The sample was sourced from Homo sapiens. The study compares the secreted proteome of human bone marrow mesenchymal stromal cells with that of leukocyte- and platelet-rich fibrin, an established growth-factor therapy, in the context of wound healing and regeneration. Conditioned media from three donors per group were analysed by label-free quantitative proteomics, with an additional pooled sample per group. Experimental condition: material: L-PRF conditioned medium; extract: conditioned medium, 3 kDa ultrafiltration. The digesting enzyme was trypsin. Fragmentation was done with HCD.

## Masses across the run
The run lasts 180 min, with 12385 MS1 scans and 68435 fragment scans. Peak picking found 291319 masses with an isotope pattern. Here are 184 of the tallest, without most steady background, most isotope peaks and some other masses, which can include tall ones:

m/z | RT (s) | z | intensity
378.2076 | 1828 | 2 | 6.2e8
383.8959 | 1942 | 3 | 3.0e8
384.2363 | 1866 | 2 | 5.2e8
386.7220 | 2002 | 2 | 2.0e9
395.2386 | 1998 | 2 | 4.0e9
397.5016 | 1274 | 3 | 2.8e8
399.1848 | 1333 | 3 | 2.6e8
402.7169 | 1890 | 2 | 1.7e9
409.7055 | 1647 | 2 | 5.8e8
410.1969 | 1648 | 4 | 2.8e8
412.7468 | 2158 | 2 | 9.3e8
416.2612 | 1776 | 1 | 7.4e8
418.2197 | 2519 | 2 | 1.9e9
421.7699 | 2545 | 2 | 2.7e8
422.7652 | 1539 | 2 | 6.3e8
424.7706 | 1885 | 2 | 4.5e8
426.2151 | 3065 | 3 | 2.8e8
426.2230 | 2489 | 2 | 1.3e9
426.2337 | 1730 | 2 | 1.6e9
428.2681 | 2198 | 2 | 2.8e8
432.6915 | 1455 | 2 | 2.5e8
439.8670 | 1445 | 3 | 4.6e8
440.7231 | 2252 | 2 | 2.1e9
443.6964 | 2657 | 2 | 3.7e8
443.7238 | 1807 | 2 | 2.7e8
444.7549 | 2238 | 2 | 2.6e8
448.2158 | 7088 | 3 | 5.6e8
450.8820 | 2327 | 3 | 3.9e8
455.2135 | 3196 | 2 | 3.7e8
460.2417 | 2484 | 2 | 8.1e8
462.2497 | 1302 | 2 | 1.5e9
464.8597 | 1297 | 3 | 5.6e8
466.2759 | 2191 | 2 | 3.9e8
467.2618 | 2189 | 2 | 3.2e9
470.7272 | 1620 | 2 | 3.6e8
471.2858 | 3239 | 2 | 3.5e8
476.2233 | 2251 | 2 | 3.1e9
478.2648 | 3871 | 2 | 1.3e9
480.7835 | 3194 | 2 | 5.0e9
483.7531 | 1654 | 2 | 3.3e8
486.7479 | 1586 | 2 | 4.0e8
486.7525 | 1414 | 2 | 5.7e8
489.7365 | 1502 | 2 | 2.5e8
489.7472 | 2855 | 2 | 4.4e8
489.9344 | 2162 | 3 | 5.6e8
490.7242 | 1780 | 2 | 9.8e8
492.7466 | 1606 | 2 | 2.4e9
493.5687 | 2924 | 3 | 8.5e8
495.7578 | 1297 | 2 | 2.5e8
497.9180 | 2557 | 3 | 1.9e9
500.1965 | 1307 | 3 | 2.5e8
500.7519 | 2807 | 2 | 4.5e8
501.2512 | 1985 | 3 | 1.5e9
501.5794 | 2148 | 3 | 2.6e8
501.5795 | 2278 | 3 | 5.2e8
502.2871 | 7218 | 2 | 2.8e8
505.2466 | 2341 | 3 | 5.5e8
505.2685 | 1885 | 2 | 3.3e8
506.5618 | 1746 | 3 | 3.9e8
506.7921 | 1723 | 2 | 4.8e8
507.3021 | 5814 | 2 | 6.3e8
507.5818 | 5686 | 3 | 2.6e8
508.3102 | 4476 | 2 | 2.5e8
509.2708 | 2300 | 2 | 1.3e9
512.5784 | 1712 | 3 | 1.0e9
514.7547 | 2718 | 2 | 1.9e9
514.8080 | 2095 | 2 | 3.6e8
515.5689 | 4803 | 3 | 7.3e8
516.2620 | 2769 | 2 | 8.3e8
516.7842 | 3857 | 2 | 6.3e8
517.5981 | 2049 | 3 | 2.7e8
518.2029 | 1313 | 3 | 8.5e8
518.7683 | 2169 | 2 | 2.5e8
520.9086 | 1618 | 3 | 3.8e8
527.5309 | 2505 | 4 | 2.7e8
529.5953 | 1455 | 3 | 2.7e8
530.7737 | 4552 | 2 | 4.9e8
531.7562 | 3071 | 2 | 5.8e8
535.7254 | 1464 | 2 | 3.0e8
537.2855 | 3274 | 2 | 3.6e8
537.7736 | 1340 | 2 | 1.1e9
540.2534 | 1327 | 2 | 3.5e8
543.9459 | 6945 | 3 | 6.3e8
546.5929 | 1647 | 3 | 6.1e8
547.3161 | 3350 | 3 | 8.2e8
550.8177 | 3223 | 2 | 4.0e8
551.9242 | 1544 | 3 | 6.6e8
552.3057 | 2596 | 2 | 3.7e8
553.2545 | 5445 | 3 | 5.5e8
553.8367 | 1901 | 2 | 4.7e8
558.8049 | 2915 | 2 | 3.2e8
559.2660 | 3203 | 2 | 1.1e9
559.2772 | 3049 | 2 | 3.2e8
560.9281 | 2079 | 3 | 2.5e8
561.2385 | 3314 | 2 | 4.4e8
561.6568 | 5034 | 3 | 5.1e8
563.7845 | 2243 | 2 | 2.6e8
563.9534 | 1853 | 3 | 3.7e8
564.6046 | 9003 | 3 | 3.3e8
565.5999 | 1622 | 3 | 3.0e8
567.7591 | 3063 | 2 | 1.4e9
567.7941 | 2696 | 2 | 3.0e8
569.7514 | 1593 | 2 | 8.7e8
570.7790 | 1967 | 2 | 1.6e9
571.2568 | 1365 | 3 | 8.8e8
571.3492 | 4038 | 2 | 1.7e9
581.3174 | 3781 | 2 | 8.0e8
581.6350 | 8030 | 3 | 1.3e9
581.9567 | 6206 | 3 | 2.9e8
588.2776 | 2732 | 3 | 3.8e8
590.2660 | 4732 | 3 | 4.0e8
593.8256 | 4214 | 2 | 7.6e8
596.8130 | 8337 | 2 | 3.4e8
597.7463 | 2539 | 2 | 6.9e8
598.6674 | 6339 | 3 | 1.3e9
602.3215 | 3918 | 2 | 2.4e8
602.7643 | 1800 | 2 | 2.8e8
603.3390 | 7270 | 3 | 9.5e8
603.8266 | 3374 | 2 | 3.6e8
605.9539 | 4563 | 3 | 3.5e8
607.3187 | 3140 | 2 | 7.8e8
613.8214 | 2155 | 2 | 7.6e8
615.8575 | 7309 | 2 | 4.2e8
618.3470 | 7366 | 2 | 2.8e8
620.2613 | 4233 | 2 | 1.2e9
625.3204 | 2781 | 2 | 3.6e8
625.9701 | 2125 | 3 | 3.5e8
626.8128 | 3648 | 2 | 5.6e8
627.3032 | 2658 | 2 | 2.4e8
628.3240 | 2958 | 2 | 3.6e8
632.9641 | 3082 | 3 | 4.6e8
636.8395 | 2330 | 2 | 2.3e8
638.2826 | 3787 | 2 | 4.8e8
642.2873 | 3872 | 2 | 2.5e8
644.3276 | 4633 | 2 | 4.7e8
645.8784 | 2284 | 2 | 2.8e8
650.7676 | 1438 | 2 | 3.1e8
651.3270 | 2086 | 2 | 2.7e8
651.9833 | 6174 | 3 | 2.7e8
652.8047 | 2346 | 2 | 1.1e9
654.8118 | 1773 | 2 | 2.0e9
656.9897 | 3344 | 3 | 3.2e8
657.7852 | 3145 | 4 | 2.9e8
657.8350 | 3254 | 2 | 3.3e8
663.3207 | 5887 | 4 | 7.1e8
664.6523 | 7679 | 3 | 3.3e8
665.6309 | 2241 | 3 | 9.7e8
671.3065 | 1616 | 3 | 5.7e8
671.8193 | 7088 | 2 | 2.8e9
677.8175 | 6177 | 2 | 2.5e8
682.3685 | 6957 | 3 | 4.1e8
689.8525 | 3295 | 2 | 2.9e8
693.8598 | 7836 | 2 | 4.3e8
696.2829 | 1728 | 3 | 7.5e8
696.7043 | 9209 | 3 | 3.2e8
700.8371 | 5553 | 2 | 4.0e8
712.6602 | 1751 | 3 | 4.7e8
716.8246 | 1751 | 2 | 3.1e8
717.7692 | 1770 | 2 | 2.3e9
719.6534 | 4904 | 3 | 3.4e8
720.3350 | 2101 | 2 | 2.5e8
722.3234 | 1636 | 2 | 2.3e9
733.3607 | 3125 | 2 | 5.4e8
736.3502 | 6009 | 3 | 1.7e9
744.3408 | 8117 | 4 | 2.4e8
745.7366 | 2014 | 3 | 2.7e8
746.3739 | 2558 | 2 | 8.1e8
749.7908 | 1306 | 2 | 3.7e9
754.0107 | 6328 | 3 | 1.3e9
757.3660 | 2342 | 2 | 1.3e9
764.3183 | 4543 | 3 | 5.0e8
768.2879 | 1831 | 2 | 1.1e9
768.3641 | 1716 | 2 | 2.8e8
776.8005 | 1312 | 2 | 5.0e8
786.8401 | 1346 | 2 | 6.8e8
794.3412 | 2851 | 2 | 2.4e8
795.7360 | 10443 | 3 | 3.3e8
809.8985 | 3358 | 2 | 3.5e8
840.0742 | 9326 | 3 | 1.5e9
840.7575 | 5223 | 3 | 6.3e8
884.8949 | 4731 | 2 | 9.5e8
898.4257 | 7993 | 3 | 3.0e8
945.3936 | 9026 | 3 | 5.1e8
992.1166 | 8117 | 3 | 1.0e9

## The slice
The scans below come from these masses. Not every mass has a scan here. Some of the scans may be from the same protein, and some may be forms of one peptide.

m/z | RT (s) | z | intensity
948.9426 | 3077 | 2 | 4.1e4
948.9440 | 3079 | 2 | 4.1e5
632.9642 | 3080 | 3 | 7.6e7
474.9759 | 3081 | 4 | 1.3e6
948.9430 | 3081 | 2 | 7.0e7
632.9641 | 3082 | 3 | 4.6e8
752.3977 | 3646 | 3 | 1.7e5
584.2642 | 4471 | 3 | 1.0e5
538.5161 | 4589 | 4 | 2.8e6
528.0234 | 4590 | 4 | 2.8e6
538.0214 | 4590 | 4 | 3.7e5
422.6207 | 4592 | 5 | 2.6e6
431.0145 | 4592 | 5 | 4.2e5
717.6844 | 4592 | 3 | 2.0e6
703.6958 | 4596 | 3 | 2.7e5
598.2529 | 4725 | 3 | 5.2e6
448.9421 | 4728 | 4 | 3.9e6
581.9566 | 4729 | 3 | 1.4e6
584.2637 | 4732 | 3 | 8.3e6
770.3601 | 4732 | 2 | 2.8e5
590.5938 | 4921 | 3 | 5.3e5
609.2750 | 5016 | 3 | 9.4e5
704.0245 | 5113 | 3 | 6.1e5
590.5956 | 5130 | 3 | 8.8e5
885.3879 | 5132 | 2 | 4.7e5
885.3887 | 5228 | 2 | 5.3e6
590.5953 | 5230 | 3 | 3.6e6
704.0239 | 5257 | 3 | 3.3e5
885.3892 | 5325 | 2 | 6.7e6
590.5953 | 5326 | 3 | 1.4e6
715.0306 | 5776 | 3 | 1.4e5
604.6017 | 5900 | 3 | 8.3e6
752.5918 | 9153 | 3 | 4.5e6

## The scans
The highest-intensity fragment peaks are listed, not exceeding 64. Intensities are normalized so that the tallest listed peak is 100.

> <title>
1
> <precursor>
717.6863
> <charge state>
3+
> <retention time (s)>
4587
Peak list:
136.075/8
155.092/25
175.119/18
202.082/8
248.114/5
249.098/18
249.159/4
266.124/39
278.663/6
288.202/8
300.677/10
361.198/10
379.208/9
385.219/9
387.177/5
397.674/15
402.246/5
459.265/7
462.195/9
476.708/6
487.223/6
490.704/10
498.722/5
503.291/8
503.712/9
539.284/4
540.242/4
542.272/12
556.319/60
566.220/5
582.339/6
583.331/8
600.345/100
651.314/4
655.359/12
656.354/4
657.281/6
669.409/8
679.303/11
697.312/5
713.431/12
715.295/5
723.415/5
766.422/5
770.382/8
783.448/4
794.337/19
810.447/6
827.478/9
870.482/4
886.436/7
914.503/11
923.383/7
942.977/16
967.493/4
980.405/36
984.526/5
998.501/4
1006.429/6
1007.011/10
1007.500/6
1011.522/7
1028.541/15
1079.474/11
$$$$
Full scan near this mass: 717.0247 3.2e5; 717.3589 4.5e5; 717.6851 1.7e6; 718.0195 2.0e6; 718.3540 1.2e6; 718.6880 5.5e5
Leading candidate: HQLYIDETVNSNIPTNLR with an aluminium ion in place of three protons (+23.958 Da); the site is not settled
Conf.: probable, 90%
Peak labels: y1 +R 175.119 | y2 +L 288.202 | y3 +N 402.246 | y4 +T 503.291 | y5 +P 600.345 | y5++ 300.677 | y6 +I 713.431 | y7 +N 827.478 | y8 +S 914.503 | y9 +N 1028.541 | y17++ 1007.500 | b2 +HQ 266.124 | b3 +L 379.208 | b4 +Y 542.272 | b5 +I 655.359 | b6 +D 770.382 | b7 +E[+23.9581] 923.383 | b7++ 462.195 | y3-NH3 385.219 | y5-H2O 582.339 | y7-NH3 810.447 | y9-NH3 1011.522 | b2-H2O 248.114 | b2-NH3 249.098 | b3-H2O 361.198 | b8-H2O 1006.429 | b8-H2O++ 503.712 | int. NS 202.082 | immonium Y 136.075

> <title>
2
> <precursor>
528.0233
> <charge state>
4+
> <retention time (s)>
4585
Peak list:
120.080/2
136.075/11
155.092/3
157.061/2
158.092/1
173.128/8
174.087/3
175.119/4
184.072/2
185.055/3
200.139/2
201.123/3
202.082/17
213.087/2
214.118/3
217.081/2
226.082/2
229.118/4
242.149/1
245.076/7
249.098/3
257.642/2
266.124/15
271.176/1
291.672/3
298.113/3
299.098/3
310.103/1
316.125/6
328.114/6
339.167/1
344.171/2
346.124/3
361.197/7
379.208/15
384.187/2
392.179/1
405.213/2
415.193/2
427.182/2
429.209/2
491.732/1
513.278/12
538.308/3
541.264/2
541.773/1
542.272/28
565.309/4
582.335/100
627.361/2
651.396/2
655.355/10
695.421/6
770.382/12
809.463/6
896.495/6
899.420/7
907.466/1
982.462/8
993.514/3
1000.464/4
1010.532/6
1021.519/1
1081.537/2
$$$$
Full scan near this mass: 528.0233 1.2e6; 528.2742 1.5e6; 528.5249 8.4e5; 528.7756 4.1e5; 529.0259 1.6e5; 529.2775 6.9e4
Against scan 1, this peptide measures about 41.97 Da lighter. The peaks in common include that scan's b2, b3, b4, b5, b6 and y1.
Leading candidate: HQLYIDETVNSNIPT[-18.0106]NLR
Conf.: probable, 85%
Peak labels: y1 +R 175.119 | y5 582.335 | y5++ 291.672 | y6 +I 695.421 | y7 +N 809.463 | y8 +S 896.495 | y9 +N 1010.532 | b2 +HQ 266.124 | b3 +L 379.208 | b4 +Y 542.272 | b5 +I 655.355 | b6 +D 770.382 | b7 +E 899.420 | b8 +T 1000.464 | y1-NH3 158.092 | y2-NH3 271.176 | y5-NH3 565.309 | y9-NH3 993.514 | b2-NH3 249.098 | b3-H2O 361.197 | b8-H2O 982.462 | b8-H2O++ 491.732 | b9-H2O 1081.537 | b9-H2O++ 541.264 | a5 627.361 | int. TV-CO 173.128 | int. NS-CO 174.087 | int. NS-H2O 184.072 | int. TV 201.123 | int. NS 202.082 | int. VN 214.118 | int. DE-CO 217.081 | int. ID 229.118 | int. QL 242.149 | int. DE 245.076 | int. NSN-H2O 298.113 | int. NSN 316.125 | int. DET-H2O 328.114 | int. DET 346.124 | int. YID 392.179 | int. QLY 405.213 | int. VNSN 415.193 | int. NSNI 429.209 | immonium Y 136.075

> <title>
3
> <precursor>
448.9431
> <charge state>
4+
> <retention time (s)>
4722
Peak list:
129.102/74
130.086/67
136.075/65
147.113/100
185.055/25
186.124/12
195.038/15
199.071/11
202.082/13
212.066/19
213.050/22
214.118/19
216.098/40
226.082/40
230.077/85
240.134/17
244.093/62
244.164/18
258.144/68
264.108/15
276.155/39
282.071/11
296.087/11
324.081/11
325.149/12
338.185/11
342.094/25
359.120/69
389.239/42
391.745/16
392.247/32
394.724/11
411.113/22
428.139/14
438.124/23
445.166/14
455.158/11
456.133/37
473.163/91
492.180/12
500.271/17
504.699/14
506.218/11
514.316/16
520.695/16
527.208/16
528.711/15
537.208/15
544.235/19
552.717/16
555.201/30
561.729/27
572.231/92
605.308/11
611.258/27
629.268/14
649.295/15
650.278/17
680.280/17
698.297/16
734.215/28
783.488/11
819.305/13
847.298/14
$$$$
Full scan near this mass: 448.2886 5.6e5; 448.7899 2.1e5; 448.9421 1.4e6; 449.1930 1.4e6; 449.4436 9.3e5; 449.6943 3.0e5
Leading candidate: DNENVVNEYSSELEK with an aluminium ion in place of three protons (+23.958 Da) (unlocalised)
Conf.: probable, 90%
Peak labels: y1 +K 147.113 | y2 +E 276.155 | y3 +L 389.239 | y5 +SE[+23.9581] 629.268 | y9++ 561.729 | y10++ +V 611.258 | b2 +DN 230.077 | b3 +E 359.120 | b4 +N 473.163 | b5 +V 572.231 | y1-H2O 129.102 | y1-NH3 130.086 | y2-H2O 258.144 | y6-H2O 698.297 | y9-H2O++ 552.717 | b2-H2O 212.066 | b2-NH3 213.050 | b3-NH3 342.094 | b4-NH3 456.133 | b5-NH3 555.201 | a2 202.082 | a4 445.166 | a5 544.235 | int. NV-CO 186.124 | int. NV 214.118 | int. NE-CO 216.098 | int. NE-H2O 226.082 | int. NE 244.093 | immonium Y 136.075

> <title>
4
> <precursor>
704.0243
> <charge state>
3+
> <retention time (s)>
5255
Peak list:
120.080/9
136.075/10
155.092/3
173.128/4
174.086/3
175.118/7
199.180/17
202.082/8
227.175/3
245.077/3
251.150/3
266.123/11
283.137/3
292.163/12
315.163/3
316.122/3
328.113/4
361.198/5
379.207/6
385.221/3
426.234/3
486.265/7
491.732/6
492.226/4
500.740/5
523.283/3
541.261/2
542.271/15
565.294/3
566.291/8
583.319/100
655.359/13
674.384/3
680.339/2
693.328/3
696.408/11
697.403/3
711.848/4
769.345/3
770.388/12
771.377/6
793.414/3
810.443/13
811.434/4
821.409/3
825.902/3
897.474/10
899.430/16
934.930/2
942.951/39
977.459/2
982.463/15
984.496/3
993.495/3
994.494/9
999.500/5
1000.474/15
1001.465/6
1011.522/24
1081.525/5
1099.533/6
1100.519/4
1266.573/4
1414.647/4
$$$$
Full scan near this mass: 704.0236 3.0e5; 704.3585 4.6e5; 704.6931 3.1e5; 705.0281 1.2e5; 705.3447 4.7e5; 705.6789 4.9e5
Relative to scan 2, this peptide measures about 0.99 Da heavier. The peaks in common include that scan's b2, b3, b4, b5, b6, b7, b8 and y1. Shifted by that mass, divided by the ion's charge: scan 2's y5 to 583.319, y5++ to 292.163, y6 to 696.408, y7 to 810.443, y8 to 897.474.
Leading candidate: HQLYIDETVNSNIPTN[-17.0265]LR
Conf.: likely, 70%
Peak labels: y1 +R 175.118 | y3 +N[-17.0265]L 385.221 | y4 +T 486.265 | y5 +P 583.319 | y5++ 292.163 | y6 +I 696.408 | y7 +N 810.443 | y8 +S 897.474 | y9 +N 1011.522 | b2 +HQ 266.123 | b3 +L 379.207 | b4 +Y 542.271 | b5 +I 655.359 | b6 +D 770.388 | b7 +E 899.430 | b8 +T 1000.474 | b8++ 500.740 | b9 +V 1099.533 | b12 +NSN 1414.647 | y5-NH3 566.291 | y7-NH3 793.414 | y9-H2O 993.495 | y9-NH3 994.494 | b3-H2O 361.198 | b8-H2O 982.463 | b8-H2O++ 491.732 | b8-NH3++ 492.226 | b9-H2O 1081.525 | b9-H2O++ 541.261 | int. NS-CO 174.086 | int. NS 202.082 | int. DE 245.077 | int. NSN 316.122 | int. NIPT 426.234 | immonium Y 136.075

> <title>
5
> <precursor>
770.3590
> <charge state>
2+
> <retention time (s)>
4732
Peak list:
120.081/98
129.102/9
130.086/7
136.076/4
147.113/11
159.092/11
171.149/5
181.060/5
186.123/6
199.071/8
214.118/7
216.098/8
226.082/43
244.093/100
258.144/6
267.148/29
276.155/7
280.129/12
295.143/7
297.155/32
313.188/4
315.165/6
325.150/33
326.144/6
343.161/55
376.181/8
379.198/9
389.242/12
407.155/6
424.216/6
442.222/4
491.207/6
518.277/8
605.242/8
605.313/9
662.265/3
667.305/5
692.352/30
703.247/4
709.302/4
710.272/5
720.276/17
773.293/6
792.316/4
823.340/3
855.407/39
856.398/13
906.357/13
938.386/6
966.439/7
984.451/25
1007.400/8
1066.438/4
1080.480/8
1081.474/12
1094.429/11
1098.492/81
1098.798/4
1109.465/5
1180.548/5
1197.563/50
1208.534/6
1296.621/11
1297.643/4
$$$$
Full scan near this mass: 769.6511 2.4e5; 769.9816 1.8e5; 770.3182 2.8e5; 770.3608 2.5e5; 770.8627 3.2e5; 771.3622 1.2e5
Against scan 3, the neutral mass is about 253.04 Da lighter. The peaks in common include scan 3's y1, y2 and y3.
Leading candidate: ENVVNEYSSELEK
Conf.: confident, 99%
Peak labels: y1 +K 147.113 | y2 +E 276.155 | y3 +L 389.242 | y4 +E 518.277 | y5 +S 605.313 | y6 +S 692.352 | y7 +Y 855.407 | y8 +E 984.451 | y9 +N 1098.492 | y10 +V 1197.563 | y11 +V 1296.621 | b2 +EN 244.093 | b3 +V 343.161 | y1-H2O 129.102 | y1-NH3 130.086 | y2-H2O 258.144 | y8-H2O 966.439 | y9-H2O 1080.480 | y9-NH3 1081.474 | b2-H2O 226.082 | b3-H2O 325.150 | b4-H2O 424.216 | b6-H2O 667.305 | a2 216.098 | a3 315.165 | int. NV-CO 186.123 | int. NV 214.118 | int. NVV 313.188 | int. NEY 407.155 | immonium Y 136.076

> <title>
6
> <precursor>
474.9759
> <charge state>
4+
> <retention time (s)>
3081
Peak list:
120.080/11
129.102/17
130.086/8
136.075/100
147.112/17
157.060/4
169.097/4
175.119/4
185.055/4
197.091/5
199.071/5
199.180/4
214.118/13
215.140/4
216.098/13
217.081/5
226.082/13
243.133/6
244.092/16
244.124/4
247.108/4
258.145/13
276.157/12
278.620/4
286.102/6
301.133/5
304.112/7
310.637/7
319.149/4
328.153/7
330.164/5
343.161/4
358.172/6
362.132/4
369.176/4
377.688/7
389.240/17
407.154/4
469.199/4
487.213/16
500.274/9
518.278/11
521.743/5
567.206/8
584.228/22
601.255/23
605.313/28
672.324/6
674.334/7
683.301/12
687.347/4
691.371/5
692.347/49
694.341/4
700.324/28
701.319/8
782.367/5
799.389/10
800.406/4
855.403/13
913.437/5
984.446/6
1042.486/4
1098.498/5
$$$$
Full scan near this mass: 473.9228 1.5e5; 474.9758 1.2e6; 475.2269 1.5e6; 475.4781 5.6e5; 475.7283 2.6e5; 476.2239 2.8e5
Against scan 5, this peptide measures about 357.17 Da heavier. Recurring here: scan 5's y2, y3, y4, y5, y6, y7, y8 and y9. Shifted by that mass: that scan's b2 to 601.255 (b5 here), b3 to 700.324 (b6 here).
Leading candidate: KDNENVVNEYSSELEK
Conf.: confident, 99%
Peak labels: y1 +K 147.112 | y2 +E 276.157 | y3 +L 389.240 | y4 +E 518.278 | y5 +S 605.313 | y6 +S 692.347 | y7 +Y 855.403 | y8 +E 984.446 | y9 +N 1098.498 | b3 +KDN 358.172 | b4 +E 487.213 | b5 +N 601.255 | b5++ 301.133 | b6 +V 700.324 | b7 +V 799.389 | b8 +N 913.437 | b9 +E 1042.486 | b9++ 521.743 | y1-H2O 129.102 | y1-NH3 130.086 | y2-H2O 258.145 | y4-H2O 500.274 | y6-H2O 674.334 | b4-H2O 469.199 | b5-NH3 584.228 | b6-NH3 683.301 | b7-NH3 782.367 | int. SE-H2O 199.071 | int. NV 214.118 | int. EL-CO 215.140 | int. NE-CO 216.098 | int. SE 217.081 | int. NE-H2O 226.082 | int. EL 243.133 | int. NE 244.092 | int. SSE-H2O 286.102 | int. SSE 304.112 | int. SEL 330.164 | int. ENV 343.161 | int. NEY 407.154 | immonium Y 136.075

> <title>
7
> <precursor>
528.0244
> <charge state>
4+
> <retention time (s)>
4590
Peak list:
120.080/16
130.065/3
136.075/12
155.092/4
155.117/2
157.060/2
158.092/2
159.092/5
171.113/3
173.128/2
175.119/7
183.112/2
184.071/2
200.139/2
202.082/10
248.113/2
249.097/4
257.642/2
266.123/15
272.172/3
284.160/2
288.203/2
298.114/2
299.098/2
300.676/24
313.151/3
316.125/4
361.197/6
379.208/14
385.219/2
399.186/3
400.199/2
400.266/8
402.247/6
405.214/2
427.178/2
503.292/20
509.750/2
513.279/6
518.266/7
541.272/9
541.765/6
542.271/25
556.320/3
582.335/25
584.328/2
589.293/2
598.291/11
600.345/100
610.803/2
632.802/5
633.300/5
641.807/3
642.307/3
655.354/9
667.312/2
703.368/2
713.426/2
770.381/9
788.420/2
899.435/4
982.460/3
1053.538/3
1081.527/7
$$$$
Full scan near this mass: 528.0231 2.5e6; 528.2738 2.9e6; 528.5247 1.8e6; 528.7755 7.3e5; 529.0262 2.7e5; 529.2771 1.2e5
Same precursor as scan 2 and at about the same time. A modification may sit on another residue here, which would move the fragments between the two sites. Recurring here: scan 2's b2, b3, b4, b5, b6, b7 and y1.
Leading candidate: HQLYIDET[-18.0106]VNSNIPTNLR
Conf.: likely, 75%
Other contenders: HQLYIDE[-18.0106]TVNSNIPTNLR, unlikely, 10%
Same sequence; the site is what is uncertain.
Peak labels, taking the likeliest candidate: y1 +R 175.119 | y2 +L 288.203 | y3 +N 402.247 | y4 +T 503.292 | y5 +P 600.345 | y5++ 300.676 | y6 +I 713.426 | b2 +HQ 266.123 | b3 +L 379.208 | b4 +Y 542.271 | b5 +I 655.354 | b6 +D 770.381 | b7 +E 899.435 | b8 +T[-18.0106] 982.460 | b9 +V 1081.527 | b9++ 541.272 | b10++ +N 598.291 | b11++ +S 641.807 | y1-NH3 158.092 | y3-NH3 385.219 | y5-H2O 582.335 | b2-H2O 248.113 | b2-NH3 249.097 | b3-H2O 361.197 | b11-H2O++ 632.802 | b11-NH3++ 633.300 | a9 1053.538 | int. T[-18.0106]V-CO 155.117 | int. T[-18.0106]V 183.112 | int. NS-H2O 184.071 | int. NS 202.082 | int. NSN-H2O 298.114 | int. PTN 313.151 | int. NSN 316.125 | int. QLY 405.214 | int. DET[-18.0106]V 427.178 | immonium Y 136.075 | b11++ isotope 642.307

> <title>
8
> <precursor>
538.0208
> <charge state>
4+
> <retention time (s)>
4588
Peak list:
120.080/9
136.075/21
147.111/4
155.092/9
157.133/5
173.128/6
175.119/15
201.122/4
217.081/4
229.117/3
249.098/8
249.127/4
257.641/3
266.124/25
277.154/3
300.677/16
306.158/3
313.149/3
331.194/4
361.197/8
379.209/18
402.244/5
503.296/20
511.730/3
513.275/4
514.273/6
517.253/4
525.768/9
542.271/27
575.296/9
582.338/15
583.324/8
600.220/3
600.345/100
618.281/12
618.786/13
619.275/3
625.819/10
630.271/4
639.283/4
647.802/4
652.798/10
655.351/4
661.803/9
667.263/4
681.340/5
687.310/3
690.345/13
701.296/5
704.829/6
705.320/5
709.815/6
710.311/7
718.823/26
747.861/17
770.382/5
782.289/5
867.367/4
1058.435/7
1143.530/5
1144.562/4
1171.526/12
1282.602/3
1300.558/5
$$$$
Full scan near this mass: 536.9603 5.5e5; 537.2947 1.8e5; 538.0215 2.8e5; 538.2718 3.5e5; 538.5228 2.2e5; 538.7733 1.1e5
Leading candidate: unidentified

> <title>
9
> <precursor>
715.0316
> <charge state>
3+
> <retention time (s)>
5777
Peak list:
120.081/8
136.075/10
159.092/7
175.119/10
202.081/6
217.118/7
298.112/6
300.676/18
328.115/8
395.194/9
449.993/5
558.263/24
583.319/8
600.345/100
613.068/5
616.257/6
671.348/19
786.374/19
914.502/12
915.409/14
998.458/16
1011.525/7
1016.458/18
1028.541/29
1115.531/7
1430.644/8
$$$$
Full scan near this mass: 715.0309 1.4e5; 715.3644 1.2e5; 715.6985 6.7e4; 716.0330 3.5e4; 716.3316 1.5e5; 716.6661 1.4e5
Compared with scan 1, the neutral mass is about 7.96 Da lighter. The peaks in common include scan 1's y1, y5, y5++, y8 and y9. Moved by the same mass: that scan's b7 to 915.409.
Leading candidate: H[+15.9949]QLYIDETVNSNIPTNLR
Conf.: likely, 70%
Peak labels: y1 +R 175.119 | y5 600.345 | y5++ 300.676 | y8 +SNI 914.502 | y9 +N 1028.541 | b4 558.263 | b5 +I 671.348 | b6 +D 786.374 | b7 +E 915.409 | b8 +T 1016.458 | b9 +V 1115.531 | b12 +NSN 1430.644 | y5-NH3 583.319 | y9-NH3 1011.525 | b8-H2O 998.458 | int. NS 202.081 | immonium Y 136.075

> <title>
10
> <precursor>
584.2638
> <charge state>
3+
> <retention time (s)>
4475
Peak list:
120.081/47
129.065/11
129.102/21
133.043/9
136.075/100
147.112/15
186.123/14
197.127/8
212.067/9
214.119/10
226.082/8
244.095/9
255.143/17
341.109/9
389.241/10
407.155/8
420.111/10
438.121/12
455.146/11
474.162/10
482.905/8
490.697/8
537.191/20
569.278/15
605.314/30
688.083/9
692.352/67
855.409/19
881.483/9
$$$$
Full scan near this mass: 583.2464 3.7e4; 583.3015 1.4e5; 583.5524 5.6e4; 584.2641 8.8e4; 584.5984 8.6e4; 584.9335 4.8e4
Relative to scan 6, this peptide measures about 146.10 Da lighter. The peaks in common include scan 6's y1, y3, y5, y6 and y7. Moved by the same mass: that scan's b3 to 212.067 (b2 here), b4 to 341.109 (b3 here), b5 to 455.146 (b4 here).
Leading candidate: D[-18.0106]NENVVNEYSSELEK
Conf.: likely, 80%
Other contenders: DNE[-18.0106]NVVNEYSSELEK, unlikely, 5%
Same sequence; the site is what is uncertain.
Peak labels, taking the likeliest candidate: y1 +K 147.112 | y3 +LE 389.241 | y5 +SE 605.314 | y6 +S 692.352 | y7 +Y 855.409 | b2 +D[-18.0106]N 212.067 | b3 +E 341.109 | b4 +N 455.146 | y1-H2O 129.102 | b4-NH3 438.121 | b5-NH3 537.191 | int. NV-CO 186.123 | int. NV 214.119 | int. NEY 407.155 | immonium Y 136.075

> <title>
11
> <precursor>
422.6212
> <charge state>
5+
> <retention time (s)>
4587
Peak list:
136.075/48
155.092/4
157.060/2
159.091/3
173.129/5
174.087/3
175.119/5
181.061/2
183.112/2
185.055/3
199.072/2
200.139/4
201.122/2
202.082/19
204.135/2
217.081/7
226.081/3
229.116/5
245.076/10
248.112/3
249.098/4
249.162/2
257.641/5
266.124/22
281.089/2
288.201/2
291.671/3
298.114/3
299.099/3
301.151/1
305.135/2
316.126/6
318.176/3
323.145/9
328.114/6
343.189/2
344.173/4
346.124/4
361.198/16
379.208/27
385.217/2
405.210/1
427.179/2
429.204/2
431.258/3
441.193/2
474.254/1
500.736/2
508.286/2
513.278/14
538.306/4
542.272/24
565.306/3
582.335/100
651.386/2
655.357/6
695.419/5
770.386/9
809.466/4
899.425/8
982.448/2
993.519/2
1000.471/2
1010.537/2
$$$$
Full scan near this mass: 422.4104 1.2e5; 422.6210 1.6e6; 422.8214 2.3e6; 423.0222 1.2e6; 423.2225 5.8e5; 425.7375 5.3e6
The same neutral mass as scan 2, in a different charge state and at about the same time. Recurring here: that scan's b7, b8, y1, y5, y5++, y6, y7 and y9.
Leading candidate: HQLYIDETVNSNIPT[-18.0106]NLR
Conf.: probable, 85%
Peak labels: y1 +R 175.119 | y2 +L 288.201 | y5 +PT[-18.0106]N 582.335 | y5++ 291.671 | y6 +I 695.419 | y7 +N 809.466 | y9 +NS 1010.537 | b2 +HQ 266.124 | b3 +L 379.208 | b4 +Y 542.272 | b5 +I 655.357 | b6 +D 770.386 | b7 +E 899.425 | b8 +T 1000.471 | b8++ 500.736 | y3-NH3 385.217 | y5-NH3 565.306 | b2-H2O 248.112 | b2-NH3 249.098 | b3-H2O 361.198 | int. TV-CO 173.129 | int. NS-CO 174.087 | int. TV-H2O 183.112 | int. TV 201.122 | int. NS 202.082 | int. DE-CO 217.081 | int. ID 229.116 | int. DE 245.076 | int. NSN-H2O 298.114 | int. VNS 301.151 | int. NSN 316.126 | int. DET-H2O 328.114 | int. DET 346.124 | int. QLY 405.210 | immonium Y 136.075

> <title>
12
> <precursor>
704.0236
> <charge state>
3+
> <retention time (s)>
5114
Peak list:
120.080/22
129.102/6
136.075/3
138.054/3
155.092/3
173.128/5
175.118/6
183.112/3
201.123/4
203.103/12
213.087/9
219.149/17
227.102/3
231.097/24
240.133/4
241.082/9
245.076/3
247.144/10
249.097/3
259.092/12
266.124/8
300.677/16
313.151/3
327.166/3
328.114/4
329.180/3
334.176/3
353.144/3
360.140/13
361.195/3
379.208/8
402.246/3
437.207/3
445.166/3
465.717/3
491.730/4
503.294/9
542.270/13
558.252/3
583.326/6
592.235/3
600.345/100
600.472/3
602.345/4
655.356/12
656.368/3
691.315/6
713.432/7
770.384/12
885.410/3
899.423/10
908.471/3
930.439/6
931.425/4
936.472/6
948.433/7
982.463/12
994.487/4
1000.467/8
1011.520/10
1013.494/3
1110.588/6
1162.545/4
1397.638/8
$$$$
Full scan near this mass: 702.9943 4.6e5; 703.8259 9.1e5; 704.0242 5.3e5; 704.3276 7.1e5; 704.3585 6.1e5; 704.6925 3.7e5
Leading candidate: HQLYIDETVNSN[-17.0265]IPTNLR
Conf.: unlikely, 35%
Other contenders: HQLYIDETVN[-17.0265]SNIPTNLR, unlikely, 35%
Same sequence; the site is what is uncertain.
Peak labels, taking the likeliest candidate: y1 +R 175.118 | y3 +NL 402.246 | y4 +T 503.294 | y5 +P 600.345 | y5++ 300.677 | y6 +I 713.432 | y9 +NSN[-17.0265] 1011.520 | y10 +V 1110.588 | b2 +HQ 266.124 | b3 +L 379.208 | b4 +Y 542.270 | b5 +I 655.356 | b6 +D 770.384 | b7 +E 899.423 | b8 +T 1000.467 | b12 1397.638 | y9-NH3 994.487 | b2-NH3 249.097 | b3-H2O 361.195 | b8-H2O 982.463 | b8-H2O++ 491.730 | int. TV-CO 173.128 | int. TV-H2O 183.112 | int. TV 201.123 | int. ET-CO 203.103 | int. ET-H2O 213.087 | int. ET 231.097 | int. DE 245.076 | int. PTN 313.151 | int. TNL 329.180 | immonium Y 136.075

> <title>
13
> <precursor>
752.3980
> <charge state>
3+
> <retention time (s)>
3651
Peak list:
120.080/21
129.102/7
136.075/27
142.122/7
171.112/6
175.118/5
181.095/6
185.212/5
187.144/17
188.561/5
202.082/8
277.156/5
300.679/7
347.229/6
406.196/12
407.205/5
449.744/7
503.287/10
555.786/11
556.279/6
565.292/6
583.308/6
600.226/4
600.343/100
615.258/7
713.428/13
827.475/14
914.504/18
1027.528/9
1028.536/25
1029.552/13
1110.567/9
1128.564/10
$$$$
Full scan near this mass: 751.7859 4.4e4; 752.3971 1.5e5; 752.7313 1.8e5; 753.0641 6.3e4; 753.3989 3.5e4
Relative to scan 1, the neutral mass is about 104.14 Da heavier. Shared peaks include that scan's y1, y4, y5, y5++, y6, y7, y8 and y9. Shifted by that mass: scan 1's b7 to 1027.528 (b8 here).
Leading candidate: KHQLYIDETVNSNIPTNLR
Conf.: confident, 99%
Peak labels: y1 +R 175.118 | y4 +TNL 503.287 | y5 +P 600.343 | y5++ 300.679 | y6 +I 713.428 | y7 +N 827.475 | y8 +S 914.504 | y9 +N 1028.536 | b7++ 449.744 | b8 +E 1027.528 | b9 +T 1128.564 | b9-H2O 1110.567 | b9-H2O++ 555.786 | b9-NH3++ 556.279 | int. NS 202.082 | int. LY 277.156 | immonium Y 136.075

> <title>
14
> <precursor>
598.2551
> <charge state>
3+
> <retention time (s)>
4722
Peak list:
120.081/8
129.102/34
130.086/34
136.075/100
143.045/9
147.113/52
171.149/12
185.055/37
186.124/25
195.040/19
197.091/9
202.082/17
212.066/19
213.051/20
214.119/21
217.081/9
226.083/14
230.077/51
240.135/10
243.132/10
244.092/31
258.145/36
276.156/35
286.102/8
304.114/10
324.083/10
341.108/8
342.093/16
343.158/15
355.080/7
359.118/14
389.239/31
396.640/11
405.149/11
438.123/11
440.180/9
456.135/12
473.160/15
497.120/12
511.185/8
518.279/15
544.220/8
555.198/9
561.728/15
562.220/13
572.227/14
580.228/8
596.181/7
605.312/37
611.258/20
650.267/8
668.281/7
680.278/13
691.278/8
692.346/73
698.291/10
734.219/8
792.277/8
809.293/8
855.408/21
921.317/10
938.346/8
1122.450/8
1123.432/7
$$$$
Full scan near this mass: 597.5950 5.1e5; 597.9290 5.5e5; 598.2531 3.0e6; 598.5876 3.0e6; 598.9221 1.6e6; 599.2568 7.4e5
Same neutral mass as scan 3, at another charge and at about the same time. A modification may sit on another residue here, which would move the fragments between the two sites. Shared peaks include scan 3's b3, b4, b5, y1, y2, y3, y9++ and y10++.
Leading candidate: DNENVVNEYSSELEK plus an aluminium ion in place of three protons (+23.958 Da), site not determined
Conf.: probable, 90%
Peak labels: y1 +K 147.113 | y2 +E 276.156 | y3 +L 389.239 | y4 +E 518.279 | y5 +S 605.312 | y6 +S 692.346 | y7 +Y 855.408 | y9 +NE[+23.9581] 1122.450 | y9++ 561.728 | y10++ +V 611.258 | b2 +DN 230.077 | b3 +E 359.118 | b4 +N 473.160 | b5 +V 572.227 | b8 +VNE[+23.9581] 938.346 | y1-H2O 129.102 | y1-NH3 130.086 | y2-H2O 258.145 | b2-H2O 212.066 | b2-NH3 213.051 | b3-H2O 341.108 | b3-NH3 342.093 | b4-NH3 456.135 | b5-NH3 555.198 | b8-NH3 921.317 | a2 202.082 | int. NV-CO 186.124 | int. NV 214.119 | int. SE 217.081 | int. NE-H2O 226.083 | int. EL 243.132 | int. NE 244.092 | int. SSE-H2O 286.102 | int. SSE 304.114 | int. ENV 343.158 | immonium Y 136.075

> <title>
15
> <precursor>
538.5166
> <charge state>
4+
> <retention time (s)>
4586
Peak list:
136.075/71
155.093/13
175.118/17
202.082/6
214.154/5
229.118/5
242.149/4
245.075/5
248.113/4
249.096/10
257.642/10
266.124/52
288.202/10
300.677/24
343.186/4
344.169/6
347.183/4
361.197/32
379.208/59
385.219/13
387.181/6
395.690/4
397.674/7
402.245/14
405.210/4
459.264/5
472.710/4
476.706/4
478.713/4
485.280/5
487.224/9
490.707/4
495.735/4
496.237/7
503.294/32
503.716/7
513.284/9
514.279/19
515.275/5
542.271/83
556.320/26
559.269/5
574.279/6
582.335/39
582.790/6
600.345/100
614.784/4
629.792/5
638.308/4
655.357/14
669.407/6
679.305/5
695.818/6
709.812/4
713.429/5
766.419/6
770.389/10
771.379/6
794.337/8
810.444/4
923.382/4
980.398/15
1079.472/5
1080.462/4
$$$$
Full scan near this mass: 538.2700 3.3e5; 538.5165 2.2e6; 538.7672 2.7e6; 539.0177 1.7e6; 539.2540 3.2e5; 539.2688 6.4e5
Same neutral mass as scan 1, in a different charge state and at about the same time. A modification may sit on another residue here, which would move the fragments between the two sites. Recurring here: scan 1's b7, y1, y2, y3, y4, y5, y5++ and y6.
Leading candidate: HQLYIDETVNSNIPTNLR and an aluminium ion in place of three protons (+23.958 Da), position not fixed by the fragments
Conf.: probable, 90%
Peak labels: y1 +R 175.118 | y2 +L 288.202 | y3 +N 402.245 | y4 +T 503.294 | y5 +P 600.345 | y5++ 300.677 | y6 +I 713.429 | b2 +HQ 266.124 | b3 +L 379.208 | b4 +Y 542.271 | b5 +I 655.357 | b6 +D[+23.9581] 794.337 | b6++ 397.674 | b7 +E 923.382 | y3-NH3 385.219 | y4-H2O 485.280 | y5-H2O 582.335 | y7-NH3 810.444 | b2-H2O 248.113 | b2-NH3 249.096 | b3-H2O 361.197 | b8-H2O++ 503.716 | a4 514.279 | int. NS 202.082 | int. QL-CO 214.154 | int. QL 242.149 | int. QLY 405.210 | immonium Y 136.075

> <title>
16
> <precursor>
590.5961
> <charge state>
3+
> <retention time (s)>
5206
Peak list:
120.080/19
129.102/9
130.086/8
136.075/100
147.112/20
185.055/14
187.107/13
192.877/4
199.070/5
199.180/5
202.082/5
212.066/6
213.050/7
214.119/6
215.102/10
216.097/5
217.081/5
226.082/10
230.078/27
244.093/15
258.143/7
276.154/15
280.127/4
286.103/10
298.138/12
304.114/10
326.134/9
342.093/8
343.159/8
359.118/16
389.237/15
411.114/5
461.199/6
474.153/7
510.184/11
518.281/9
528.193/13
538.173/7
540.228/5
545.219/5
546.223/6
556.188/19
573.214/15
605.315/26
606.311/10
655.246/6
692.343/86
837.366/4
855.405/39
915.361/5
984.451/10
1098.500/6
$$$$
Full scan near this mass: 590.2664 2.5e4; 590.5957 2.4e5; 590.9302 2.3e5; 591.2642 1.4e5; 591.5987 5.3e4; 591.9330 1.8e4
Compared with scan 3, this peptide measures about 22.98 Da lighter. The peaks in common include that scan's b2, b3, y1, y2 and y3.
Leading candidate: DNEN[+0.9840]VVNEYSSELEK
Conf.: probable, 95%
Peak labels: y1 +K 147.112 | y2 +E 276.154 | y3 +L 389.237 | y4 +E 518.281 | y5 +S 605.315 | y6 +S 692.343 | y7 +Y 855.405 | y8 +E 984.451 | y9 +N 1098.500 | b2 +DN 230.078 | b3 +E 359.118 | b4 +N[+0.9840] 474.153 | b5 +V 573.214 | b8 +VNE 915.361 | y1-H2O 129.102 | y1-NH3 130.086 | y2-H2O 258.143 | b2-H2O 212.066 | b2-NH3 213.050 | b3-NH3 342.093 | b5-NH3 556.188 | b6-NH3 655.246 | a2 202.082 | a5 545.219 | int. N[+0.9840]V-CO 187.107 | int. SE-H2O 199.070 | int. VN 214.119 | int. N[+0.9840]V 215.102 | int. NE-CO 216.097 | int. SE 217.081 | int. NE-H2O 226.082 | int. NE 244.093 | int. SSE-H2O 286.103 | int. SSE 304.114 | int. VNE 343.159 | immonium Y 136.075

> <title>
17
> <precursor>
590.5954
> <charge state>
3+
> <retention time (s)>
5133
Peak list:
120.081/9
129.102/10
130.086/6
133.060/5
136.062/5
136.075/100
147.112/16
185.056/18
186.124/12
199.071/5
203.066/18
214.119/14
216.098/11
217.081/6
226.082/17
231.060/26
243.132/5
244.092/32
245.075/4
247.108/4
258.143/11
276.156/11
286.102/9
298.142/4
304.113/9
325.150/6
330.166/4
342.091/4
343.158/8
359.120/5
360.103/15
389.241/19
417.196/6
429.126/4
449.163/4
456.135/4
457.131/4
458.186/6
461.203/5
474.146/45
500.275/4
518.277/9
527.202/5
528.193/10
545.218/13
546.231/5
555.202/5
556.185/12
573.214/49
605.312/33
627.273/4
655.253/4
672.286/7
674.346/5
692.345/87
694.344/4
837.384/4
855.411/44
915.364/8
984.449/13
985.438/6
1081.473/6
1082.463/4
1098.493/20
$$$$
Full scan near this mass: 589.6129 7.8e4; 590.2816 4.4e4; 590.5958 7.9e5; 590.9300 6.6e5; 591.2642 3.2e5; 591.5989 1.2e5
The same precursor as scan 16. A modification may sit on another residue here, which would move the fragments between the two sites. The peaks in common include that scan's y2, y3, y4, y5, y6, y7, y8 and y9.
Leading candidate: DN[+0.9840]ENVVNEYSSELEK
Conf.: confident, 98%
Peak labels: y1 +K 147.112 | y2 +E 276.156 | y3 +L 389.241 | y4 +E 518.277 | y5 +S 605.312 | y6 +S 692.345 | y7 +Y 855.411 | y8 +E 984.449 | y9 +N 1098.493 | b2 +DN[+0.9840] 231.060 | b3 +E 360.103 | b4 +N 474.146 | b5 +V 573.214 | b6 +V 672.286 | b8 +NE 915.364 | y1-H2O 129.102 | y1-NH3 130.086 | y2-H2O 258.143 | y4-H2O 500.275 | y9-NH3 1081.473 | b3-H2O 342.091 | b4-H2O 456.135 | b5-H2O 555.202 | b5-NH3 556.185 | b6-NH3 655.253 | a2 203.066 | a5 545.218 | int. NV-CO 186.124 | int. SE-H2O 199.071 | int. NV 214.119 | int. EN-CO 216.098 | int. SE 217.081 | int. EN-H2O 226.082 | int. EL 243.132 | int. EN 244.092 | int. N[+0.9840]E 245.075 | int. SSE-H2O 286.102 | int. SSE 304.113 | int. ENV-H2O 325.150 | int. SEL 330.166 | int. ENV 343.158 | int. N[+0.9840]EN 359.120 | int. SSEL 417.196 | int. N[+0.9840]ENV 458.186 | immonium Y 136.075

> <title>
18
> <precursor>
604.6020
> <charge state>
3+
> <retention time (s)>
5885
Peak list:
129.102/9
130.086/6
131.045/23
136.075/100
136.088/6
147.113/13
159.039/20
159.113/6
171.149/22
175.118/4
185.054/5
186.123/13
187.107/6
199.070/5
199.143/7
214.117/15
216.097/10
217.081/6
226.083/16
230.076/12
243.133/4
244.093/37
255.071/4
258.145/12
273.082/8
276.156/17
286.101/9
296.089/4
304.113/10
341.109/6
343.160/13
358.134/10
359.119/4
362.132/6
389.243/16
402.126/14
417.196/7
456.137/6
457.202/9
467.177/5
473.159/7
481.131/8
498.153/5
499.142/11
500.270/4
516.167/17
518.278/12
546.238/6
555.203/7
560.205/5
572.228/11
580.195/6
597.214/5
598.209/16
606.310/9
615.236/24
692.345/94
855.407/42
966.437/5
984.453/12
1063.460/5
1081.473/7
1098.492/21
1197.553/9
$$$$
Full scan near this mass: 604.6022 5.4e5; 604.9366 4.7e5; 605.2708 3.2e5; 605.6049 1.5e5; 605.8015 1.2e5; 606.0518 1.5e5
Relative to scan 14, this peptide measures about 19.04 Da heavier. Shared peaks include scan 14's y1, y2, y3, y4, y6 and y7.
Leading candidate: [+43.0058]-DNENVVNEYSSELEK
Conf.: likely, 80%
Peak labels: y1 +K 147.113 | y2 +E 276.156 | y3 +L 389.243 | y4 +E 518.278 | y6 +SS 692.345 | y7 +Y 855.407 | y8 +E 984.453 | y9 +N 1098.492 | y10 +V 1197.553 | b1 +[+43.0058]-D 159.039 | b2 +N 273.082 | b3 +E 402.126 | b4 +N 516.167 | b5 +V 615.236 | y1-H2O 129.102 | y1-NH3 130.086 | y2-H2O 258.145 | y4-H2O 500.270 | y8-H2O 966.437 | y9-NH3 1081.473 | b2-H2O 255.071 | b4-H2O 498.153 | b4-NH3 499.142 | b5-H2O 597.214 | b5-NH3 598.209 | a1 131.045 | int. VV-CO 171.149 | int. NV-CO 186.123 | int. SE-H2O 199.070 | int. VV 199.143 | int. NV 214.117 | int. NE-CO 216.097 | int. SE 217.081 | int. NE-H2O 226.083 | int. EL 243.133 | int. NE 244.093 | int. SSE-H2O 286.101 | int. SSE 304.113 | int. ENV 343.160 | int. NEN 358.134 | int. SSEL 417.196 | int. NENV 457.202 | int. EYSS 467.177 | immonium Y 136.075

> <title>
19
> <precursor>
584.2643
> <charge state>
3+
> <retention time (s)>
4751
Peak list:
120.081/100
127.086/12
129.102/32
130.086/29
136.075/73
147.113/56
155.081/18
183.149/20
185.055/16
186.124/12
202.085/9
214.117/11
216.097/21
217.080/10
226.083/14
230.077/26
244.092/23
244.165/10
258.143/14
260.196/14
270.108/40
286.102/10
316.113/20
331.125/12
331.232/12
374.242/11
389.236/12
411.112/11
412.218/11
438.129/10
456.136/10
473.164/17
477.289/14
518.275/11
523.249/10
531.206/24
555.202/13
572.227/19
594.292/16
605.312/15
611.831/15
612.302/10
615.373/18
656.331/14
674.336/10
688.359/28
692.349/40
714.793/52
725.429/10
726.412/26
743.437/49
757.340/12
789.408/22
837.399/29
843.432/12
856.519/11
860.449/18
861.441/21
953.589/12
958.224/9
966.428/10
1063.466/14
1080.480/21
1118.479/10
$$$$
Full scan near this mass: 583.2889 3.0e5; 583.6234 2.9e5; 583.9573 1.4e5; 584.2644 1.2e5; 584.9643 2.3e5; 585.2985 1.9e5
Leading candidate: DNENVVNEYS[-18.0106]SELEK
Conf.: possible, 50%
Other contenders: DNENVVNE[-18.0106]YSSELEK, unlikely, 25%
Same sequence; the site is what is uncertain.
Peak labels, taking the likeliest candidate: y1 +K 147.113 | y3 +LE 389.236 | y4 +E 518.275 | y5 +S 605.312 | y6 +S[-18.0106] 674.336 | y7 +Y 837.399 | y8 +E 966.428 | y9 +N 1080.480 | b2 +DN 230.077 | b4 +EN 473.164 | b5 +V 572.227 | y1-H2O 129.102 | y1-NH3 130.086 | y2-H2O 258.143 | y6-H2O 656.331 | y9-NH3 1063.466 | b4-NH3 456.136 | b5-NH3 555.202 | a2 202.085 | a3 331.125 | int. S[-18.0106]SE 286.102 | immonium Y 136.075

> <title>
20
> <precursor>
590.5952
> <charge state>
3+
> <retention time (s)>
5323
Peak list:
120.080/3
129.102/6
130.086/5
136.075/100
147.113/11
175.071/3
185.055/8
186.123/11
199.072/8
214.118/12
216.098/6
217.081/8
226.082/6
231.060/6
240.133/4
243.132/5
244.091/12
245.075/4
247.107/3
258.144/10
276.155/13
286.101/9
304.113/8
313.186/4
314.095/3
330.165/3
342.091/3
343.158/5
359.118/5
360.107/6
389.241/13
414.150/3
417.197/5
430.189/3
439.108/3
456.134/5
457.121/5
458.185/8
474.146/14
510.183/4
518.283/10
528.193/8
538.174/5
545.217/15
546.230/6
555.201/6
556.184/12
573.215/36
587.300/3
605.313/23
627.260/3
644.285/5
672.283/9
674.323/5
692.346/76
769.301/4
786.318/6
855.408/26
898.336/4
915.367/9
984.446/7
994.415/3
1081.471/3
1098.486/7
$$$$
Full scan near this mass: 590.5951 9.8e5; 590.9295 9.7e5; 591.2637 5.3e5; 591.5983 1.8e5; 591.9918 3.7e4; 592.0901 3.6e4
The same precursor as scan 17, but 3 min later. Shared peaks include scan 17's y2, y3, y4, y5, y6, y7, y8 and y9.
Leading candidate: DN[+0.9840]ENVVNEYSSELEK
Conf.: confident, 98%
Peak labels: y1 +K 147.113 | y2 +E 276.155 | y3 +L 389.241 | y4 +E 518.283 | y5 +S 605.313 | y6 +S 692.346 | y7 +Y 855.408 | y8 +E 984.446 | y9 +N 1098.486 | b2 +DN[+0.9840] 231.060 | b3 +E 360.107 | b4 +N 474.146 | b5 +V 573.215 | b6 +V 672.283 | b7 +N 786.318 | b8 +E 915.367 | y1-H2O 129.102 | y1-NH3 130.086 | y2-H2O 258.144 | y5-H2O 587.300 | y9-NH3 1081.471 | b3-H2O 342.091 | b4-H2O 456.134 | b4-NH3 457.121 | b5-H2O 555.201 | b5-NH3 556.184 | b7-NH3 769.301 | b8-NH3 898.336 | a5 545.217 | a6 644.285 | int. SS 175.071 | int. NV-CO 186.123 | int. SE-H2O 199.072 | int. NV 214.118 | int. EN-CO 216.098 | int. SE 217.081 | int. EN-H2O 226.082 | int. EL 243.132 | int. EN 244.091 | int. N[+0.9840]E 245.075 | int. SSE-H2O 286.101 | int. SSE 304.113 | int. NVV 313.186 | int. SEL 330.165 | int. ENV 343.158 | int. N[+0.9840]EN 359.118 | int. SSEL 417.197 | int. N[+0.9840]ENV 458.185 | immonium Y 136.075

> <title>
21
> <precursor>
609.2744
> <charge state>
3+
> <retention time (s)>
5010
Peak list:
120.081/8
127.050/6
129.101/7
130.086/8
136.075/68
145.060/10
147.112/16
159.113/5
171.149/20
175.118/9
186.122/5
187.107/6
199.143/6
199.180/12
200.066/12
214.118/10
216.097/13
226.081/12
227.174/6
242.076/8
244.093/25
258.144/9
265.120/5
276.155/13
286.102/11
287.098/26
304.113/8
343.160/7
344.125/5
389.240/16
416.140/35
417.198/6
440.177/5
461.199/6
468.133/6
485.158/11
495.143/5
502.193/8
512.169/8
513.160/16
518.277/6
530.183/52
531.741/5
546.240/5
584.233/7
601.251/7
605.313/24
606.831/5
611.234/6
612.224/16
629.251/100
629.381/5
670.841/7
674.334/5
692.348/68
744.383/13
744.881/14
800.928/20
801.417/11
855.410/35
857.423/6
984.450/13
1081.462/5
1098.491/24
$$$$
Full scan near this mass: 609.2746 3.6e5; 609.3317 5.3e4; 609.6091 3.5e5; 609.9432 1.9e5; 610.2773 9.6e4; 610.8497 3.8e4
Against scan 14, this peptide measures about 33.06 Da heavier. The peaks in common include scan 14's y1, y2, y3, y4, y5, y6 and y7.
Leading candidate: [+57.0215]-DNENVVNEYSSELEK
Conf.: likely, 65%
Peak labels: y1 +K 147.112 | y2 +E 276.155 | y3 +L 389.240 | y4 +E 518.277 | y5 +S 605.313 | y6 +S 692.348 | y7 +Y 855.410 | y8 +E 984.450 | y9 +N 1098.491 | b2 +[+57.0215]-DN 287.098 | b3 +E 416.140 | b4 +N 530.183 | b5 +V 629.251 | y1-H2O 129.101 | y1-NH3 130.086 | y2-H2O 258.144 | y6-H2O 674.334 | y9-NH3 1081.462 | b4-H2O 512.169 | b4-NH3 513.160 | b5-NH3 612.224 | a1 145.060 | int. VV-CO 171.149 | int. NV-CO 186.122 | int. VV 199.143 | int. NV 214.118 | int. NE-CO 216.097 | int. NE-H2O 226.081 | int. NE 244.093 | int. SSE-H2O 286.102 | int. SSE 304.113 | int. ENV 343.160 | int. SSEL 417.198 | immonium Y 136.075

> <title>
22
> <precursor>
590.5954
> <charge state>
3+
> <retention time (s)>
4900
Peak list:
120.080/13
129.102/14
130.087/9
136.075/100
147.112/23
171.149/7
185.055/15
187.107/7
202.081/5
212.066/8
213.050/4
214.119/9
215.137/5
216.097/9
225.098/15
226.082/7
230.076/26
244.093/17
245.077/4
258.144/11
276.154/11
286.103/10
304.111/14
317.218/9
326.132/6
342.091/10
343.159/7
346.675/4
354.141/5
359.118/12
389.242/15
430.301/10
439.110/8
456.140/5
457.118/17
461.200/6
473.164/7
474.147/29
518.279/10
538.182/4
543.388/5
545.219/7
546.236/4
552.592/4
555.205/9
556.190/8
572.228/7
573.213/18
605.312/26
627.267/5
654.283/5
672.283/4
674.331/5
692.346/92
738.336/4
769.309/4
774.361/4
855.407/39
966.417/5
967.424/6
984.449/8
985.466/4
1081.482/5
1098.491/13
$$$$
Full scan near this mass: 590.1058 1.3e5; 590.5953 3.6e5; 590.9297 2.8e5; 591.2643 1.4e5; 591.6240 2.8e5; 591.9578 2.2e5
Same precursor as scan 17, but 4 min earlier. A modification may sit on another residue here, which would move the fragments between the two sites. The peaks in common include that scan's y2, y3, y4, y5, y6, y7, y8 and y9.
Leading candidate: DNEN[+0.9840]VVNEYSSELEK
Conf.: probable, 95%
Peak labels: y1 +K 147.112 | y2 +E 276.154 | y3 +L 389.242 | y4 +E 518.279 | y5 +S 605.312 | y6 +S 692.346 | y6++ 346.675 | y7 +Y 855.407 | y8 +E 984.449 | y9 +N 1098.491 | b2 +DN 230.076 | b3 +E 359.118 | b4 +N[+0.9840] 474.147 | b5 +V 573.213 | b6 +V 672.283 | y1-H2O 129.102 | y1-NH3 130.087 | y2-H2O 258.144 | y6-H2O 674.331 | y8-NH3 967.424 | b2-H2O 212.066 | b2-NH3 213.050 | b3-NH3 342.091 | b4-NH3 457.118 | b5-H2O 555.205 | b5-NH3 556.190 | a2 202.081 | a5 545.219 | int. VN 214.119 | int. NE-CO 216.097 | int. NE-H2O 226.082 | int. NE 244.093 | int. EN[+0.9840] 245.077 | int. SSE-H2O 286.103 | int. SSE 304.111 | int. VNE 343.159 | immonium Y 136.075

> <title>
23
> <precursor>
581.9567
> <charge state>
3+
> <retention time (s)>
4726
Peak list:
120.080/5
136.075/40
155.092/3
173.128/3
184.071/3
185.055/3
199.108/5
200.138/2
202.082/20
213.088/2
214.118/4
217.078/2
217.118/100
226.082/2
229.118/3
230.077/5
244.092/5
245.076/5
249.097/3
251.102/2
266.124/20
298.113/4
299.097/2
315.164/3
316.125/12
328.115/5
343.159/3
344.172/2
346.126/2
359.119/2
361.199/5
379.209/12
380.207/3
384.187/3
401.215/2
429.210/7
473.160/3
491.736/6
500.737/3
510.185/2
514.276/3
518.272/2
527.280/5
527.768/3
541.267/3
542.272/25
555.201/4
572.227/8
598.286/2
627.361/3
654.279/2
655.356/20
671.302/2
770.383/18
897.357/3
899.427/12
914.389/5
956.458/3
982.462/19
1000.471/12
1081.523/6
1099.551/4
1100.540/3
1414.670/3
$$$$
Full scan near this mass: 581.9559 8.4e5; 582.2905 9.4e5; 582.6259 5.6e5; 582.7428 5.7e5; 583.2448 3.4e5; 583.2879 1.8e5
Relative to scan 2, this peptide measures about 365.22 Da lighter. The peaks in common include that scan's b2, b3, b4, b5, b6, b7 and b8. Moved by the same mass: scan 2's y5 to 217.118 (y2 here).
Leading candidate: HQLYIDETVNSNIPT
Conf.: confident, 99%
Peak labels: y2 +PT 217.118 | b2 +HQ 266.124 | b3 +L 379.209 | b4 +Y 542.272 | b5 +I 655.356 | b6 +D 770.383 | b7 +E 899.427 | b8 +T 1000.471 | b8++ 500.737 | b9 +V 1099.551 | b12 +NSN 1414.670 | y2-H2O 199.108 | b2-NH3 249.097 | b3-H2O 361.199 | b8-H2O 982.462 | b8-H2O++ 491.736 | b9-H2O 1081.523 | b9-H2O++ 541.267 | b10-H2O++ 598.286 | a4 514.276 | a5 627.361 | int. NS-H2O 184.071 | int. NS 202.082 | int. VN 214.118 | int. ID 229.118 | int. DE 245.076 | int. NSN-H2O 298.113 | int. TVN 315.164 | int. NSN 316.125 | int. DET-H2O 328.115 | int. DET 346.126 | int. NSNI 429.210 | immonium Y 136.075

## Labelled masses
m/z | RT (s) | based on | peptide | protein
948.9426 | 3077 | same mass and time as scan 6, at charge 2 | KDNENVVNEYSSELEK | FGB
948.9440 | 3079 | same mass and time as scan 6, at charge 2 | KDNENVVNEYSSELEK | FGB
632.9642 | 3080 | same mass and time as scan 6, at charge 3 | KDNENVVNEYSSELEK | FGB
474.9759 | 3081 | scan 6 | KDNENVVNEYSSELEK | FGB
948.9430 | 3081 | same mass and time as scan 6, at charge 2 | KDNENVVNEYSSELEK | FGB
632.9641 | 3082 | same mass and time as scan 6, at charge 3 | KDNENVVNEYSSELEK | FGB
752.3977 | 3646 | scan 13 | KHQLYIDETVNSNIPTNLR | FGB
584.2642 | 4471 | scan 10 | D[-18.0106]NENVVNEYSSELEK (site uncertain) | FGB
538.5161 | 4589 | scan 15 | HQLYIDETVNSNIPTNLR + an aluminium ion in place of three protons (+23.958 Da) (site open) | FGB
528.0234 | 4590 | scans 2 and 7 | HQLYIDETVNSNIPT[-18.0106]NLR | FGB
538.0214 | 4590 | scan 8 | unlabelled | -
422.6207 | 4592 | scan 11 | HQLYIDETVNSNIPT[-18.0106]NLR | FGB
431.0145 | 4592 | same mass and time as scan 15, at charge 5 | HQLYIDETVNSNIPTNLR with an aluminium ion in place of three protons (+23.958 Da) (unlocalised) | FGB
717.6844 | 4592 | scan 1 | HQLYIDETVNSNIPTNLR, carrying an aluminium ion in place of three protons (+23.958 Da) at an undetermined site | FGB
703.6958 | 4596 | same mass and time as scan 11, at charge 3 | HQLYIDETVNSNIPT[-18.0106]NLR | FGB
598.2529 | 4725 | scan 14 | DNENVVNEYSSELEK with an aluminium ion in place of three protons (+23.958 Da) (unlocalised) | FGB
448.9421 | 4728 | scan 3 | DNENVVNEYSSELEK and an aluminium ion in place of three protons (+23.958 Da), position not fixed by the fragments | FGB
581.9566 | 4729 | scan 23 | HQLYIDETVNSNIPT | FGB
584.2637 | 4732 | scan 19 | DNENVVNEYS[-18.0106]SELEK (only a guess) | FGB, if the peptide is right
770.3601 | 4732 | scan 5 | ENVVNEYSSELEK | FGB
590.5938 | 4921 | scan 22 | DNEN[+0.9840]VVNEYSSELEK | FGB
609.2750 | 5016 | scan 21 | [+57.0215]-DNENVVNEYSSELEK (uncertain) | FGB, if the peptide is right
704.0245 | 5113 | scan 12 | HQLYIDETVNSN[-17.0265]IPTNLR (only a guess) | FGB, if the peptide is right
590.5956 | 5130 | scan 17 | DN[+0.9840]ENVVNEYSSELEK | FGB
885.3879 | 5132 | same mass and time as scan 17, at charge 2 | DN[+0.9840]ENVVNEYSSELEK | FGB
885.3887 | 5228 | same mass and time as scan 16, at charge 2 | DNEN[+0.9840]VVNEYSSELEK | FGB
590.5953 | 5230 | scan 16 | DNEN[+0.9840]VVNEYSSELEK | FGB
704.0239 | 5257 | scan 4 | HQLYIDETVNSNIPTN[-17.0265]LR (uncertain) | FGB, if the peptide is right
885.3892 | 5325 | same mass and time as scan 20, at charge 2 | DN[+0.9840]ENVVNEYSSELEK | FGB
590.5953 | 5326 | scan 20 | DN[+0.9840]ENVVNEYSSELEK | FGB
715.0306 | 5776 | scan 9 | H[+15.9949]QLYIDETVNSNIPTNLR (uncertain) | FGB, if the peptide is right
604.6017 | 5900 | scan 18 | [+43.0058]-DNENVVNEYSSELEK (uncertain) | FGB, if the peptide is right
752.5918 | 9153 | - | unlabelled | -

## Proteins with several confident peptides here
- Scans 1, 2, 3, 5, 6, 7, 10, 11, 13, 14, 15, 16, 17, 20, 22 and 23: 6 peptides of Fibrinogen beta chain (FGB, P02675). These scans cover residues 163-196 of its 491 residues. Scans 4, 9, 12, 18, 19 and 21 may belong here too.